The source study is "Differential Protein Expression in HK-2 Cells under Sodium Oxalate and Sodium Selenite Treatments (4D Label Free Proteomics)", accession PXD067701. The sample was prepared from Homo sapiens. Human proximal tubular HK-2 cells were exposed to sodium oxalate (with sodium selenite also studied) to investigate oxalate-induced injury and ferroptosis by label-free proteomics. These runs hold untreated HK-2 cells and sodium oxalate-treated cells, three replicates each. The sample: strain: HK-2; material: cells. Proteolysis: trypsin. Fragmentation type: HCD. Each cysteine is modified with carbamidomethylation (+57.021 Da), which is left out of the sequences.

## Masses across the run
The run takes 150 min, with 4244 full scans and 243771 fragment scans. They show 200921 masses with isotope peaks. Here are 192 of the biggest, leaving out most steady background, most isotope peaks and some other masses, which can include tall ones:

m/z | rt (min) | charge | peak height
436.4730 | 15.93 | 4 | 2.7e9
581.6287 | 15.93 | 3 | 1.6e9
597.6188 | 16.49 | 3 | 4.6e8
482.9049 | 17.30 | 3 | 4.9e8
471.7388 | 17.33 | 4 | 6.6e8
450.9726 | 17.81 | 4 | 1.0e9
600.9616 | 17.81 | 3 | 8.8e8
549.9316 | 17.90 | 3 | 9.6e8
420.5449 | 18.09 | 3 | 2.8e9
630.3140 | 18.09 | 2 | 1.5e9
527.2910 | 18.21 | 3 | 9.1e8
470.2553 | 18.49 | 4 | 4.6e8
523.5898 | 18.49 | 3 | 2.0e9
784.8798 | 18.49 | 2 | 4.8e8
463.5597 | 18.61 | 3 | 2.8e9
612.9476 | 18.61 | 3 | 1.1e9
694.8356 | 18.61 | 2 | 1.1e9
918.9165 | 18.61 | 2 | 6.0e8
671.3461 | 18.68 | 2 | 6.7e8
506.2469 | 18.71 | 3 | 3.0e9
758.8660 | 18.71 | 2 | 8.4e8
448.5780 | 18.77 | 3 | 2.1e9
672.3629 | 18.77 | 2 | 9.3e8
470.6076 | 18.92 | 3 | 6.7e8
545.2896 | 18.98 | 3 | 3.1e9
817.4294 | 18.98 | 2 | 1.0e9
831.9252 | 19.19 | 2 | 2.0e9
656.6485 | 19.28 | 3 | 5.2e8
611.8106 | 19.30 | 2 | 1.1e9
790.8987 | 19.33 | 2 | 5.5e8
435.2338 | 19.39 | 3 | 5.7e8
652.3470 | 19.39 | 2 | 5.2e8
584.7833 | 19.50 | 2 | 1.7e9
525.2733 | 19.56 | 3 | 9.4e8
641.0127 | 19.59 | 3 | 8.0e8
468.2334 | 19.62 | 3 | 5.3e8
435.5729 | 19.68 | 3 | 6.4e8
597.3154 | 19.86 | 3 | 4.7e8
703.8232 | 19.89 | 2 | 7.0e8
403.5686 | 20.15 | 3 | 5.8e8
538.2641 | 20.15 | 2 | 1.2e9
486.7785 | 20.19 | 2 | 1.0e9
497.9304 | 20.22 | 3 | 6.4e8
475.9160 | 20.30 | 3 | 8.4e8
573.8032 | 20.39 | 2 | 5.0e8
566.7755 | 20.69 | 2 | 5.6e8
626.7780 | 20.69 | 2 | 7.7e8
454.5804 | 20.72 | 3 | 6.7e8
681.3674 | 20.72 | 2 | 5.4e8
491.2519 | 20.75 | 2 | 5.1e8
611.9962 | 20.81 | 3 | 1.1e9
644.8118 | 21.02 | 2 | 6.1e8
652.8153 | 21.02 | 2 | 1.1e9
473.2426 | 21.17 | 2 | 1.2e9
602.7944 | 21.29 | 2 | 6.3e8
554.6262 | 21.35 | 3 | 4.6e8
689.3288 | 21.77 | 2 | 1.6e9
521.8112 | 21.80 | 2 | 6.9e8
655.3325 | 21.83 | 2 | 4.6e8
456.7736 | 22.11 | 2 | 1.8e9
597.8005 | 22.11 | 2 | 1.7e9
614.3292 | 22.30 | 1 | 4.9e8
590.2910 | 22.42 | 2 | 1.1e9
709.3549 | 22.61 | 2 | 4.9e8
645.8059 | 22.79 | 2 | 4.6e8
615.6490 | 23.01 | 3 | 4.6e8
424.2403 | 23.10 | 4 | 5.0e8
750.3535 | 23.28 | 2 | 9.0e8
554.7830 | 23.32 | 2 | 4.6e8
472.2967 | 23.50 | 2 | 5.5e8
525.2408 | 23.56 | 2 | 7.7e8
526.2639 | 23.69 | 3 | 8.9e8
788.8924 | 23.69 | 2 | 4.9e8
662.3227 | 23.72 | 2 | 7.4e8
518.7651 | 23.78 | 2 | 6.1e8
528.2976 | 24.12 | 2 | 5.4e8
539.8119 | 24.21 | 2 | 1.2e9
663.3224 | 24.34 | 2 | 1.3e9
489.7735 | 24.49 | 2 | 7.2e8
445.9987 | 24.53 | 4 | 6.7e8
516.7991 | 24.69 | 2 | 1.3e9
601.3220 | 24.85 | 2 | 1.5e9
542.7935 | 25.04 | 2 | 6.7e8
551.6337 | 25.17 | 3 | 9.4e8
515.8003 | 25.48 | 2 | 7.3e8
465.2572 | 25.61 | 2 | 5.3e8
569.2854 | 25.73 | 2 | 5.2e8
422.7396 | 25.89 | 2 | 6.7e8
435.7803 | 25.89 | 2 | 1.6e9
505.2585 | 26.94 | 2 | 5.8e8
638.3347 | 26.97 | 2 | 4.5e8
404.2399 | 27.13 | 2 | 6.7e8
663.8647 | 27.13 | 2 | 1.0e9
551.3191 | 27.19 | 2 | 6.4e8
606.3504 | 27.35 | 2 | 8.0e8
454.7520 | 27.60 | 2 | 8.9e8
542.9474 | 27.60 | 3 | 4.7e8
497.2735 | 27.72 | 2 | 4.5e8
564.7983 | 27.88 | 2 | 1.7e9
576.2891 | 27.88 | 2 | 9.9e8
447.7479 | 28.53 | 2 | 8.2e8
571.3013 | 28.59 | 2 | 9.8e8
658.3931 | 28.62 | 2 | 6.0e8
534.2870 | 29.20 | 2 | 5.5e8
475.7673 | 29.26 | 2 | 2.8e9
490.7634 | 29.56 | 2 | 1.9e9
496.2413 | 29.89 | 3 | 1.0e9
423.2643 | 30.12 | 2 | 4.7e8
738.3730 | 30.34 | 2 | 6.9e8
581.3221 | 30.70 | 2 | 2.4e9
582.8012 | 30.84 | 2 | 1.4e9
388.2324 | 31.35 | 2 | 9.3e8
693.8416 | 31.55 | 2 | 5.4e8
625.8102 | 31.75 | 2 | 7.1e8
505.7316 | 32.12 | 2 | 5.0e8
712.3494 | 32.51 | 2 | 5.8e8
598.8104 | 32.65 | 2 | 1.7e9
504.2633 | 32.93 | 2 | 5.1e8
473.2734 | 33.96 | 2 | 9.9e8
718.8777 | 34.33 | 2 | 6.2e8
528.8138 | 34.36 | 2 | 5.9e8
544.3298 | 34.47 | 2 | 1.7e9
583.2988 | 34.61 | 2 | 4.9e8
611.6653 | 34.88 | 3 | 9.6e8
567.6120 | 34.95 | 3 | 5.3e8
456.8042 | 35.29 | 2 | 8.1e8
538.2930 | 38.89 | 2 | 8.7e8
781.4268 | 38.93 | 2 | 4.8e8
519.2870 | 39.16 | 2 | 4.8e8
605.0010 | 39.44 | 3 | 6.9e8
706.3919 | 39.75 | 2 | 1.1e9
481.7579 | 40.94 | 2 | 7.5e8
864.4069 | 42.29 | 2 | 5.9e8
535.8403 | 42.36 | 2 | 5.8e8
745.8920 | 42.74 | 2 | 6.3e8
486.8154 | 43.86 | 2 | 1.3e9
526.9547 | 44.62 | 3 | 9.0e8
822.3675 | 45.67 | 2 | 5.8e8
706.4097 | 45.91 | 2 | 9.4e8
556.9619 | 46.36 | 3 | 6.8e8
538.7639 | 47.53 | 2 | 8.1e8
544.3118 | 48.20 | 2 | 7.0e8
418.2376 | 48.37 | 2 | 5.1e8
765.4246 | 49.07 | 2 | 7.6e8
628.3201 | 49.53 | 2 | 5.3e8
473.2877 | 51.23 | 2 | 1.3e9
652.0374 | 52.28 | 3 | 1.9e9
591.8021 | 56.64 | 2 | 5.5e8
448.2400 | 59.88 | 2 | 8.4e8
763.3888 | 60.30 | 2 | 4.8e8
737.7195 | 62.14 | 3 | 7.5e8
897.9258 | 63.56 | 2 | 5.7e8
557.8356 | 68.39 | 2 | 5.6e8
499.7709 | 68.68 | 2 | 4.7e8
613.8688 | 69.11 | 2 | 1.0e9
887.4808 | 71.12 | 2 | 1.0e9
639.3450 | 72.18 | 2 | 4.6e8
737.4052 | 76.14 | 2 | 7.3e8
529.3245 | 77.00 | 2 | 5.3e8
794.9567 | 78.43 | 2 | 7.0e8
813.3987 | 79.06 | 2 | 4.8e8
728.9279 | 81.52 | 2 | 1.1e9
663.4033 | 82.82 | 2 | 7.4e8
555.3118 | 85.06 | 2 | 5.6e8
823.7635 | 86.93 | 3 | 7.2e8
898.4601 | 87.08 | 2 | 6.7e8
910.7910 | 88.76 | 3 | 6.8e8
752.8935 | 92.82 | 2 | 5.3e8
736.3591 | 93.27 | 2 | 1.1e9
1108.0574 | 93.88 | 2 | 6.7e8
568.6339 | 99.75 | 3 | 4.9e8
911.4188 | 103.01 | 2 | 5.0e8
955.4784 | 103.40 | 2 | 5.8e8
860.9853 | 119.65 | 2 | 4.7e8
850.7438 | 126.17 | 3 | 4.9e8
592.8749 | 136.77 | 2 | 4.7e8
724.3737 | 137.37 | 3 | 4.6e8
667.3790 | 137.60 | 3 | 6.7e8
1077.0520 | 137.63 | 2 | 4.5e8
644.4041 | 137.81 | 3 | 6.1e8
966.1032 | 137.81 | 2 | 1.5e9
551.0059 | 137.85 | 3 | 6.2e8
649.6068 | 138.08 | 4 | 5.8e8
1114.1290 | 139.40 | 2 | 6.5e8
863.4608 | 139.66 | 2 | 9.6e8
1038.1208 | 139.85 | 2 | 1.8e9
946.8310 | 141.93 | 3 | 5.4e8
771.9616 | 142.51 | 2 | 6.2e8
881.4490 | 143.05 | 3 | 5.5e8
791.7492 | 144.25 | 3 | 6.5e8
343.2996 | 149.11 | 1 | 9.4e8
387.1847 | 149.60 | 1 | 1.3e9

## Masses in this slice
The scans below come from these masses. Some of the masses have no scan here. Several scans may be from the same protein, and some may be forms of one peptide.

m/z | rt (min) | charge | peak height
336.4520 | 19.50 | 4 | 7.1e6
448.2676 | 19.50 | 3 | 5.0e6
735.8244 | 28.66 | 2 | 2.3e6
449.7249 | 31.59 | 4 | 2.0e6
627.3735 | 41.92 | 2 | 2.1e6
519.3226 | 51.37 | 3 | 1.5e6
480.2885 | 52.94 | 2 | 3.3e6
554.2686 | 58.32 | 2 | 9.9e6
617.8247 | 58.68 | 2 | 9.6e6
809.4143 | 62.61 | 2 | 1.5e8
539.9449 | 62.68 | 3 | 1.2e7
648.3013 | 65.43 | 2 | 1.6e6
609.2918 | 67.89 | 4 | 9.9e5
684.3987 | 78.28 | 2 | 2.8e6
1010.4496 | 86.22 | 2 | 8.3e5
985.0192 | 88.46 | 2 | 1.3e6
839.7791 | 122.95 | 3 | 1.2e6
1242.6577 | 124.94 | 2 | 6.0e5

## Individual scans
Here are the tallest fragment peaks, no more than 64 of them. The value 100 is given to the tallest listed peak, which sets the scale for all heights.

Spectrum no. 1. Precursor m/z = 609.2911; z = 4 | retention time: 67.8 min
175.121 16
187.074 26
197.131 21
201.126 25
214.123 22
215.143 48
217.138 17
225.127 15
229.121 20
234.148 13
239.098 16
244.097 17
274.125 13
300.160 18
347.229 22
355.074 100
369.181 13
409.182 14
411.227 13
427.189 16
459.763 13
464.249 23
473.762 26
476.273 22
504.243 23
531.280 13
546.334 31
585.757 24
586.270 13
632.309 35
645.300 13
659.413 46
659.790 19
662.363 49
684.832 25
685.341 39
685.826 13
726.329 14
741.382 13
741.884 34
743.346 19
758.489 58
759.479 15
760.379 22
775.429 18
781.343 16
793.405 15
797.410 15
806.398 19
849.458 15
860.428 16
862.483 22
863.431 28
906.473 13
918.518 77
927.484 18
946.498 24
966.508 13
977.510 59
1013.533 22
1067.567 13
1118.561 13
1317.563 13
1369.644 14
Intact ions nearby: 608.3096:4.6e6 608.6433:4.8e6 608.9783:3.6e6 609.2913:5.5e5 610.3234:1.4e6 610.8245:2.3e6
Putative IDs:
1) ITDCFHCHVFPFLQQEEAR (good)
Ions assigned:
175.121	y1
197.131	b2-H2O
215.143	b2
504.243	y4
585.757	b9++
632.309	y5
741.884	y12-H2O++
743.346	y6-NH3
760.379	y6
781.343	b12++
1317.563	b10

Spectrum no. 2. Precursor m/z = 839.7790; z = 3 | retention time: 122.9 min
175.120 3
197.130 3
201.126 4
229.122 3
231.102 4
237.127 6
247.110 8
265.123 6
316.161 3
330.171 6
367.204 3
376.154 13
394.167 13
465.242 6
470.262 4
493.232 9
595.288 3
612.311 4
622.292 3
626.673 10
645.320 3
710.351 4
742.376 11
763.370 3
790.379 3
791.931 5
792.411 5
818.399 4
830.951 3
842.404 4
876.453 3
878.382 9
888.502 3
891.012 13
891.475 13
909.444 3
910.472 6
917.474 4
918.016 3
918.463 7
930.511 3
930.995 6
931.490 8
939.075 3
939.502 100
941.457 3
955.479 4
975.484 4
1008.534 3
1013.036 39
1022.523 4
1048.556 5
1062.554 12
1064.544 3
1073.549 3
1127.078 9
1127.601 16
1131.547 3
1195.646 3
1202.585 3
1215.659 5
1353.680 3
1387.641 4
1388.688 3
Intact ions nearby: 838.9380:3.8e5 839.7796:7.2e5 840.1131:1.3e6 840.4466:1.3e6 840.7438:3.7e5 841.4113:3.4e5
Putative IDs:
1) YTEVFPPTPVRPAFSFYETLR (good)
Ions assigned:
175.120	y1
197.130	internal PV
237.127	a2
247.110	b2-H2O
265.123	b2
376.154	b3-H2O
394.167	b3
493.232	b4
622.292	b5-H2O
791.931	y13++
910.472	b16-NH3++
930.511	y16-H2O++
930.995	y16-NH3++
931.490	y16-NH3++ 13C
939.502	y16++
1013.036	y17++
1062.554	y18++
1127.078	y19++

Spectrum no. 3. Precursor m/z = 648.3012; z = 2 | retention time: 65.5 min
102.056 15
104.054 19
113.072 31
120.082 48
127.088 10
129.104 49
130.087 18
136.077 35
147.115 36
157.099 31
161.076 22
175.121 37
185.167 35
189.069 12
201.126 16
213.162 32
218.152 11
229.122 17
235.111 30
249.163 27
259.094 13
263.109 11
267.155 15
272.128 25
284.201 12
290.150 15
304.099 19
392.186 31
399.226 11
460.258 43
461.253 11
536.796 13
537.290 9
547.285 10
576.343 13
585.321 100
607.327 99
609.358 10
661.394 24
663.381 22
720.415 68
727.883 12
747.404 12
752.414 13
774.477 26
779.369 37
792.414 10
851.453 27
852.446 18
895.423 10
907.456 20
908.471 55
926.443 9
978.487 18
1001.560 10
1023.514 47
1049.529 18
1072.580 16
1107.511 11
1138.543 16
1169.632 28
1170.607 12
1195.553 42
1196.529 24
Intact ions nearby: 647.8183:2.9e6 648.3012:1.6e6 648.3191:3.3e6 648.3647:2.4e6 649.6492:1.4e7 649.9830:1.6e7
Putative IDs:
1) GMDGGMSIWDVK (fair)
Ions assigned:
104.054	imm M
129.104	y1-H2O
130.087	y1-NH3
147.115	y1
161.076	a2
189.069	b2
304.099	b3
547.285	y4
747.404	y6
1107.511	y10

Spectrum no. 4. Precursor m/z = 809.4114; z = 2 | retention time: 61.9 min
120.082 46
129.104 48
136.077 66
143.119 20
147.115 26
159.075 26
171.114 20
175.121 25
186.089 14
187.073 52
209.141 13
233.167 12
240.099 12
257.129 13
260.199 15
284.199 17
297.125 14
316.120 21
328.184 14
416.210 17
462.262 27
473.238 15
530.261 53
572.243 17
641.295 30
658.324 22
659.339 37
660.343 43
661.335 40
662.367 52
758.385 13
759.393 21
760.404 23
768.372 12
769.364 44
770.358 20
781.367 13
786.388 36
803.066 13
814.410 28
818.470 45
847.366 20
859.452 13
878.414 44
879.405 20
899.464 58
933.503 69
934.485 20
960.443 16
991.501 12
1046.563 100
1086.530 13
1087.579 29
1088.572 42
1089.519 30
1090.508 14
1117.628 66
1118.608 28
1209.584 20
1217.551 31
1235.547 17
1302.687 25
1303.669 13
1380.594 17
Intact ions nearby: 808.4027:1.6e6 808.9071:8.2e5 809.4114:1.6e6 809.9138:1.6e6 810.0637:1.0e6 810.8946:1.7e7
Putative IDs:
1) DAEGQALDGVSISDLK (firm)
Ions assigned:
129.104	y1-H2O
147.115	y1
159.075	a2
187.073	b2
257.129	internal GQA
260.199	y2
316.120	b3
462.262	y4
572.243	b6
662.367	y6
818.470	y8
933.503	y9
1046.563	y10
1117.628	y11
1302.687	y13

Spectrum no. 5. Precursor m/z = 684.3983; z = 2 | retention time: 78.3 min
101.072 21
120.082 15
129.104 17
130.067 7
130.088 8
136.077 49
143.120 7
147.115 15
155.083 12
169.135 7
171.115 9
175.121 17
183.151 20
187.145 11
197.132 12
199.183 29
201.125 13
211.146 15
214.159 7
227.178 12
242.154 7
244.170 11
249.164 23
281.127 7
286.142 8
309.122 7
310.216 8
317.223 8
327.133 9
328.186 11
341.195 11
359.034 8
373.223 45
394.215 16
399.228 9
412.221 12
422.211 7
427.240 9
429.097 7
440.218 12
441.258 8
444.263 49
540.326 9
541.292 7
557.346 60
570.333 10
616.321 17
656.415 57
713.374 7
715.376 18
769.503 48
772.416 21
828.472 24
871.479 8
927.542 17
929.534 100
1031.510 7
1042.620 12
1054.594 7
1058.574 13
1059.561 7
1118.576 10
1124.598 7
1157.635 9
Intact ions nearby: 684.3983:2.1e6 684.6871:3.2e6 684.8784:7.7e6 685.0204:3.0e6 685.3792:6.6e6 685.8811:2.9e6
Putative IDs:
1) LPVMVIVTPQDR (good)
Ions assigned:
101.072	imm Q
175.121	y1
183.151	a2
211.146	b2
310.216	b3
441.258	b4
540.326	b5
616.321	y5
715.376	y6
828.472	y7
927.542	y8
1058.574	y9
1157.635	y10

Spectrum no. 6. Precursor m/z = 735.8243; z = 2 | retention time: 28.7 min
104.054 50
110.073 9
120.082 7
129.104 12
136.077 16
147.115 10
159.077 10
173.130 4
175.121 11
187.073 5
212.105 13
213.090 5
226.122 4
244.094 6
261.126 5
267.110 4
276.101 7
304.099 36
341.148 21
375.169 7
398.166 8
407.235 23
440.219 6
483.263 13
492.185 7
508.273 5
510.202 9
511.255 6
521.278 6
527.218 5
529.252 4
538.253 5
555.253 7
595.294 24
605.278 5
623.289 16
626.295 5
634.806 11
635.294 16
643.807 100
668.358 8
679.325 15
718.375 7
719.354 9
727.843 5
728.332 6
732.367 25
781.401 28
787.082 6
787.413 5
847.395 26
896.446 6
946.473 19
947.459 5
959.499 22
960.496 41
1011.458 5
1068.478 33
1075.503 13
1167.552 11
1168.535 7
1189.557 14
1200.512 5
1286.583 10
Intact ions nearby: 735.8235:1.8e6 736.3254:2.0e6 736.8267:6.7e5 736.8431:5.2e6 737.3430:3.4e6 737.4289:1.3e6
Putative IDs:
1) DGMVGDDPYNPYK (firm)
Ions assigned:
104.054	imm M
129.104	y1-H2O
136.077	imm Y
147.115	y1
304.099	b3
375.169	internal PYN
407.235	y3
521.278	y4
635.294	internal PYNPY
781.401	y6
1011.458	y8
1068.478	y9
1167.552	y10

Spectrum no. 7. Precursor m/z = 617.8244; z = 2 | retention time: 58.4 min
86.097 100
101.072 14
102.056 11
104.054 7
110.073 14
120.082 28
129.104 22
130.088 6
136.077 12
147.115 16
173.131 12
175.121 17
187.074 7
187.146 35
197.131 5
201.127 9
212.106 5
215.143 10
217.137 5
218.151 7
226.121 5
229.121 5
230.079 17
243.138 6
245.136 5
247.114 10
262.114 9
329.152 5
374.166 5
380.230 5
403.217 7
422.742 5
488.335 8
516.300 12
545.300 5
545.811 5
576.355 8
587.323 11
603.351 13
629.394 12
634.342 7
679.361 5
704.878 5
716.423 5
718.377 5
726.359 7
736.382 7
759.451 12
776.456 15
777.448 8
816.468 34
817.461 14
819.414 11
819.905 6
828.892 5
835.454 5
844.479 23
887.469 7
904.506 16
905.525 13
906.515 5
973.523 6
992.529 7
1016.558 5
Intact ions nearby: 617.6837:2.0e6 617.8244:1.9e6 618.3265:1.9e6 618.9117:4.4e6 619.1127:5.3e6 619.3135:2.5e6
Putative IDs:
1) FNEPLSMLQR (fair)
Ions assigned:
86.097	imm L/I
101.072	imm Q
102.056	imm E
104.054	imm M
120.082	imm F
175.121	y1
422.742	y7++
634.342	y5
844.479	y7
973.523	y8

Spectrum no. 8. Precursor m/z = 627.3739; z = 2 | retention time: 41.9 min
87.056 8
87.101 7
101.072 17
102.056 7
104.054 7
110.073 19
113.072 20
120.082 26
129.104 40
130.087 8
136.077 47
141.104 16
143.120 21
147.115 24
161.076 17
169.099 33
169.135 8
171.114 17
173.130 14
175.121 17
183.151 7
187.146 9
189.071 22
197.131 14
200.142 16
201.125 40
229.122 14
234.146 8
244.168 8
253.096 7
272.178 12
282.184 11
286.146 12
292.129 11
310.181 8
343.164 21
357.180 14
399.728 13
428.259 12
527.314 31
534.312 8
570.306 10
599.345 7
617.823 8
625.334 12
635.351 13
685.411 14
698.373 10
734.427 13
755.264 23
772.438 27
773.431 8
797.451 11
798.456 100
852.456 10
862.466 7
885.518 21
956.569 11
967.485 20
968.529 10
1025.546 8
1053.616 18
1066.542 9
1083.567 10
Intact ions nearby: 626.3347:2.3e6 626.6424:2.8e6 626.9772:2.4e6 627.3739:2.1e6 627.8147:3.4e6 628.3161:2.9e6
Putative IDs:
1) VTPALSSNVLPR (firm)
Ions assigned:
87.056	imm N
173.130	a2
175.121	y1
201.125	b2
272.178	y2
527.314	y10++
685.411	y6
772.438	y7
852.456	b9-NH3
885.518	y8
956.569	y9
1053.616	y10

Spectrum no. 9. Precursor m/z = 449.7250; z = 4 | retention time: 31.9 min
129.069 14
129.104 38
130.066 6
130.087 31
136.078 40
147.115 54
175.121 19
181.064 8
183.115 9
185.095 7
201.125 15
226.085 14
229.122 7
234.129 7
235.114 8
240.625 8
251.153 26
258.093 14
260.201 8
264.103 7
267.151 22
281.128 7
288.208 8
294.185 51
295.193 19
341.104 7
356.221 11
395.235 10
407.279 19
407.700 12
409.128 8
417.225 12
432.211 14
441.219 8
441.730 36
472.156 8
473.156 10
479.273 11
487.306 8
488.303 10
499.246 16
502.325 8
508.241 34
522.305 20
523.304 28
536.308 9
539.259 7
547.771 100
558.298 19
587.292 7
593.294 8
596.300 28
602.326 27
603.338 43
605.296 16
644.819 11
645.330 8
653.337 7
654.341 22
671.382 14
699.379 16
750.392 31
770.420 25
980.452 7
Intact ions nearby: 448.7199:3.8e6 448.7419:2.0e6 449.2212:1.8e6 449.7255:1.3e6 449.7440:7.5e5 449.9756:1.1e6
Putative IDs:
1) LHPCPPPDFFRPCR (firm)
Ions assigned:
175.121	y1
251.153	b2
432.211	y3
441.730	y6++
499.246	y7++
508.241	b4
539.259	y8-NH3++
547.771	y8++
587.292	y9-H2O++
596.300	y9++
605.296	b5
644.819	y10++
980.452	y7-NH3

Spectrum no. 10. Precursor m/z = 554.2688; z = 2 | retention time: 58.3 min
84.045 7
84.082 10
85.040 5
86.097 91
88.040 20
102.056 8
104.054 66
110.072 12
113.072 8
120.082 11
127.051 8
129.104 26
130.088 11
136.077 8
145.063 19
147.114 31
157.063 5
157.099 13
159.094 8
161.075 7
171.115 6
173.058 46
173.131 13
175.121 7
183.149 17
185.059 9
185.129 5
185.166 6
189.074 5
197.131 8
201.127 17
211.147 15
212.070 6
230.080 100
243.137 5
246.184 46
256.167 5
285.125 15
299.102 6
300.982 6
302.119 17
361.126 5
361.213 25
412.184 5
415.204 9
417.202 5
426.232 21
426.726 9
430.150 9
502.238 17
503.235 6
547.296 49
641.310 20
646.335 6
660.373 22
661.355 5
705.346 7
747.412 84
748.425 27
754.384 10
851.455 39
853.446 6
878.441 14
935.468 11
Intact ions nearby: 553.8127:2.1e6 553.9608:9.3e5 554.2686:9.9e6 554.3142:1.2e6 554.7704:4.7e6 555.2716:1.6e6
Putative IDs:
1) DGGMSIWDVK (firm)
Ions assigned:
84.082	imm K-NH3
86.097	imm L/I
88.040	a1
104.054	imm M
129.104	y1-H2O
130.088	y1-NH3
145.063	a2
147.114	y1
159.094	imm W
173.058	b2
173.131	internal SI-CO
201.127	internal SI
212.070	b3-H2O
230.080	b3
246.184	y2
302.119	internal WD
361.126	b4
361.213	y3
415.204	internal IWD
430.150	b5-H2O
502.238	internal SIWD
547.296	y4
660.373	y5
747.412	y6
935.468	y8

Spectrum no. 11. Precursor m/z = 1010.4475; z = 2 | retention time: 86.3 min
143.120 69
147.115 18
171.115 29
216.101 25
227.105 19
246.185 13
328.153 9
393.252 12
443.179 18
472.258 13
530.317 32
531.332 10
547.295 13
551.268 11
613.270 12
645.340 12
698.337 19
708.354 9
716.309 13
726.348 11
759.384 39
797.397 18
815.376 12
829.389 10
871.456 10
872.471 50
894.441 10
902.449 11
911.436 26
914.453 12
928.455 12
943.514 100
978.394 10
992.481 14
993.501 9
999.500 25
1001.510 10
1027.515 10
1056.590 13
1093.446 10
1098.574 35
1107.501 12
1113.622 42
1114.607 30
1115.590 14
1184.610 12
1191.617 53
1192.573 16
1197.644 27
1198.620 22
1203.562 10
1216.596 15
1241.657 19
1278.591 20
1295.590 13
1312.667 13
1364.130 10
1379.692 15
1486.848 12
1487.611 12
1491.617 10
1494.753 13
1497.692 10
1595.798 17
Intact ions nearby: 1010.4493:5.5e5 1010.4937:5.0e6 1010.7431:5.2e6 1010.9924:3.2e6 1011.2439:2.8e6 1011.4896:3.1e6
Compared with scan 10, the neutral mass is about 912.36 Da heavier. The peaks in common include scan 10's y1, y2 and y4.
Putative IDs:
1) SQFCTTGMDGGMSIWDVK (good)
Ions assigned:
147.115	y1
216.101	b2
246.185	y2
547.295	y4
1295.590	y12
1497.692	y14

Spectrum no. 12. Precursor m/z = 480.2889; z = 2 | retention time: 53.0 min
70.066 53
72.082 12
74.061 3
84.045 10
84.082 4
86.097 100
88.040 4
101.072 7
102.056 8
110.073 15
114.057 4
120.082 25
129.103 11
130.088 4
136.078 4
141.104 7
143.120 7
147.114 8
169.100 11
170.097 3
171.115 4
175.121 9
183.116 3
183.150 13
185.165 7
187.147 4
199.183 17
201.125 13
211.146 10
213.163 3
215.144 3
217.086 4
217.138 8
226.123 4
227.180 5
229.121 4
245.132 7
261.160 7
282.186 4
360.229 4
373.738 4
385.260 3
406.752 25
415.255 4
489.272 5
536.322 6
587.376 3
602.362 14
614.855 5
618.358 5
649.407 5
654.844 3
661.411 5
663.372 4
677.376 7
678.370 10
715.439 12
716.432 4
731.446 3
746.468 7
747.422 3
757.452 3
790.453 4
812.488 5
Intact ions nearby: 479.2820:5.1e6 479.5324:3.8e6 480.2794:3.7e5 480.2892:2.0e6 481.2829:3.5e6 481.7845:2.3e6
Putative IDs:
1) FPLIEVNK (firm)
Ions assigned:
70.066	imm P
72.082	imm V
84.045	imm E-H2O
84.082	imm K-NH3
86.097	imm L/I
102.056	imm E
120.082	imm F
129.103	y1-H2O
130.088	y1-NH3
147.114	y1
183.150	internal PL-CO
199.183	internal LI-CO
201.125	internal EV-CO
211.146	internal PL
217.138	a2
227.180	internal LI
229.121	internal EV
245.132	b2
261.160	y2
360.229	y3
406.752	y7++
489.272	y4
602.362	y5
715.439	y6
812.488	y7

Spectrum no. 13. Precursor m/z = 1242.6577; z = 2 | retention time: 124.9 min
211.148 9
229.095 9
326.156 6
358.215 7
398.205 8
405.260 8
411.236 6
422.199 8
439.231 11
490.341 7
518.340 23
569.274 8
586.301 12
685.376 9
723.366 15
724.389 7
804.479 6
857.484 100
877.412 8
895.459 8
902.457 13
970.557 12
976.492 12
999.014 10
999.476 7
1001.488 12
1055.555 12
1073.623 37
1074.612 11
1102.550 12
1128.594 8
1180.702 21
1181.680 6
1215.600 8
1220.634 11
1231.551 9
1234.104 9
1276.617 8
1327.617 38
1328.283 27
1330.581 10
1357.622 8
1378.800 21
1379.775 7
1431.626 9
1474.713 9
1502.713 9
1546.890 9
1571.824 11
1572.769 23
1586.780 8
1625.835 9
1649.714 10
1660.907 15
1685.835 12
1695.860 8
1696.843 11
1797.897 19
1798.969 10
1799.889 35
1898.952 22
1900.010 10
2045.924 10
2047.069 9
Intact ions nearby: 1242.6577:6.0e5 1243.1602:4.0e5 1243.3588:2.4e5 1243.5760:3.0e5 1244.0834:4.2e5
Putative IDs:
1) NNPLFVNLNNELTVEEQVEIR (good)
Ions assigned:
229.095	b2
358.215	internal PLF
411.236	a4
422.199	b4-NH3
439.231	b4
569.274	b5-NH3
586.301	b5
685.376	b6
895.459	b8-NH3
902.457	y7
1128.594	y19++
1234.104	p-NH3++
1572.769	y13
1799.889	y15
1898.952	y16

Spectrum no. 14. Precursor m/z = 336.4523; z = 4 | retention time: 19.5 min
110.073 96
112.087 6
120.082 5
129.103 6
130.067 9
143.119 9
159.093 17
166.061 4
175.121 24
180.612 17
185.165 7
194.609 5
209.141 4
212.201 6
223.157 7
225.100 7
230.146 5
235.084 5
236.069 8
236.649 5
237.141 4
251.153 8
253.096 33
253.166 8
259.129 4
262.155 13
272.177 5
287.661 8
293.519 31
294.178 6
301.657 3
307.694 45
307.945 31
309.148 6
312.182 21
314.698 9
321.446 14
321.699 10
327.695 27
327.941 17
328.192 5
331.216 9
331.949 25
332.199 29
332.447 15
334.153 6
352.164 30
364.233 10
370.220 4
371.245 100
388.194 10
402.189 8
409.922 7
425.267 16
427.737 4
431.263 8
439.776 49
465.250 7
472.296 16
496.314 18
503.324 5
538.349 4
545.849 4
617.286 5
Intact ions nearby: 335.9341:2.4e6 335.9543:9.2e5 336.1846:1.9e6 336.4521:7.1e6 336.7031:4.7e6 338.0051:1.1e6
Putative IDs:
1) DHVLHLRPLSR (firm)
Ions assigned:
110.073	imm H
112.087	imm R-NH3
175.121	y1
223.157	internal LH-CO
225.100	a2
235.084	b2-H2O
236.649	y4++
251.153	internal LH
253.096	b2
262.155	y2
293.519	y7+++
301.657	b5++
307.694	y10++++
307.945	y10++++ 13C
314.698	y5++
331.216	y8+++
331.949	p-H2O++++
332.199	p-NH3++++
332.447	p-NH3++++ 13C
334.153	b3-H2O
352.164	b3
364.233	y9+++
371.245	y6++
409.922	y10+++
427.737	b7-NH3++
431.263	y7-NH3++
439.776	y7++
465.250	b4
472.296	y4
496.314	y8++
545.849	y9++

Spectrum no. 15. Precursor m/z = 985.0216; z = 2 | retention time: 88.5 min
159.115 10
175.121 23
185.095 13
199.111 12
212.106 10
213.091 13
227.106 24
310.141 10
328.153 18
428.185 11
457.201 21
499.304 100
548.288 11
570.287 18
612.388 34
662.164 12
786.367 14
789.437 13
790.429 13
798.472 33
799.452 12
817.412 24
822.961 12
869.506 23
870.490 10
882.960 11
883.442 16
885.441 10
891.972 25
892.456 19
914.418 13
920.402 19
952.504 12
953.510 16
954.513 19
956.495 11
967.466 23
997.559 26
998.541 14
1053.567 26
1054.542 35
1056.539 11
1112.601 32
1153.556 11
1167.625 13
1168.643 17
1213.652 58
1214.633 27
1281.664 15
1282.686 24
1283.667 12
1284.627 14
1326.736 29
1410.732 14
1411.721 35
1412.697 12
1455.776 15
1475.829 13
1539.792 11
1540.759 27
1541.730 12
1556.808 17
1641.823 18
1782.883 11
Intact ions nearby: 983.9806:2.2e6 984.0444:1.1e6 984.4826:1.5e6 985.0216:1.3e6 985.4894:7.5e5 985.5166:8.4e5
Putative IDs:
1) SVPETELTDQAWLPAGVR (firm)
Ions assigned:
159.115	a2
175.121	y1
199.111	internal PE-CO
227.106	internal PE
310.141	internal PET-H2O
328.153	internal PET
457.201	internal PETE
499.304	y5
548.288	y10-NH3++
570.287	internal PETEL
612.388	y6
798.472	y7
869.506	y8
882.960	y16-H2O++
883.442	y16-NH3++
891.972	y16++
997.559	y9
1112.601	y10
1153.556	b11-H2O
1213.652	y11
1326.736	y12
1455.776	y13
1539.792	y14-NH3
1556.808	y14

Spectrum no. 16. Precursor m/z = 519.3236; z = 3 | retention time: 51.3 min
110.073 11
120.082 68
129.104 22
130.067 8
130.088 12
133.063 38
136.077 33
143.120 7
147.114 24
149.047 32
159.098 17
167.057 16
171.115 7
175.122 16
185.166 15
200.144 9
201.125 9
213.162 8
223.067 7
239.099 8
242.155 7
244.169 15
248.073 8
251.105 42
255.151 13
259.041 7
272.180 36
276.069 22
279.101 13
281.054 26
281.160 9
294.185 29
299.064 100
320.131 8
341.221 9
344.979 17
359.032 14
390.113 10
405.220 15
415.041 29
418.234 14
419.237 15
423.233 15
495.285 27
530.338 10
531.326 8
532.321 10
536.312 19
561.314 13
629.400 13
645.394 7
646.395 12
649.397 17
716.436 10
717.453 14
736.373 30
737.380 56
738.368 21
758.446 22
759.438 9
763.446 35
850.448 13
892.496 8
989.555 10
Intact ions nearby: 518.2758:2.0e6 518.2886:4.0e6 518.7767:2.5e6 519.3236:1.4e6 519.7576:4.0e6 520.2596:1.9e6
Putative IDs:
1) VLQLLPPGQVQVHK (good)
Ions assigned:
110.073	imm H
129.104	y1-H2O
130.088	y1-NH3
147.114	y1
185.166	a2
213.162	b2
341.221	b3
495.285	y9++
989.555	y9

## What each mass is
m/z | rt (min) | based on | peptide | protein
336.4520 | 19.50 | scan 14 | DHVLHLRPLSR | NOL6
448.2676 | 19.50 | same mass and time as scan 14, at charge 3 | DHVLHLRPLSR | NOL6
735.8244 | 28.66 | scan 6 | DGMVGDDPYNPYK | LOX
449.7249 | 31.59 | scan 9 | LHPCPPPDFFRPCR | NOL6
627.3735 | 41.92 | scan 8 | VTPALSSNVLPR | LNPK
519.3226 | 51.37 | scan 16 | VLQLLPPGQVQVHK | TCIRG1
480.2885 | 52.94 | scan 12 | FPLIEVNK | RPA1
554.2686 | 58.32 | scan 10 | DGGMSIWDVK | ARPC1B
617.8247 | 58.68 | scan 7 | FNEPLSMLQR (uncertain) | OSBP (or a close relative), if the peptide is right
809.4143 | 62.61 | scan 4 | DAEGQALDGVSISDLK | RPA1
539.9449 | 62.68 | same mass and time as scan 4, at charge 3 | DAEGQALDGVSISDLK | RPA1
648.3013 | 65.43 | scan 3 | GMDGGMSIWDVK (uncertain) | ARPC1B, if the peptide is right
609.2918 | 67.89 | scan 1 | ITDCFHCHVFPFLQQEEAR | TCIRG1
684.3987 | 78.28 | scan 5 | LPVMVIVTPQDR | NOL6
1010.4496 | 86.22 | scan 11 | SQFCTTGMDGGMSIWDVK | ARPC1B
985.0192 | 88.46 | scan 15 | SVPETELTDQAWLPAGVR | NOL6
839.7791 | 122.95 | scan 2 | YTEVFPPTPVRPAFSFYETLR | NOL6
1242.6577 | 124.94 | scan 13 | NNPLFVNLNNELTVEEQVEIR | NOL6

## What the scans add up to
- Scans 1 and 16: 2 peptides of V-type proton ATPase 116 kDa subunit a 3 (TCIRG1, Q13488). These scans cover residues 235-253 and 285-298 of its 830 residues.
- Scans 2, 5, 9, 13, 14 and 15: 6 peptides of Nucleolar protein 6 (NOL6, Q9H6R4). These scans cover residues 121-138, 253-266, 471-481, 695-715, 914-934 and 944-955 of its 1146 residues.
- Scans 4 and 12: 2 peptides of Replication protein A 70 kDa DNA-binding subunit (RPA1, P27694). These scans cover residues 246-253 and 416-431 of its 616 residues.
- Scans 10 and 11: 2 peptides of Actin-related protein 2/3 complex subunit 1B (ARPC1B, O15143). These scans cover residues 343-360 of its 372 residues. Scan 3 may belong here too.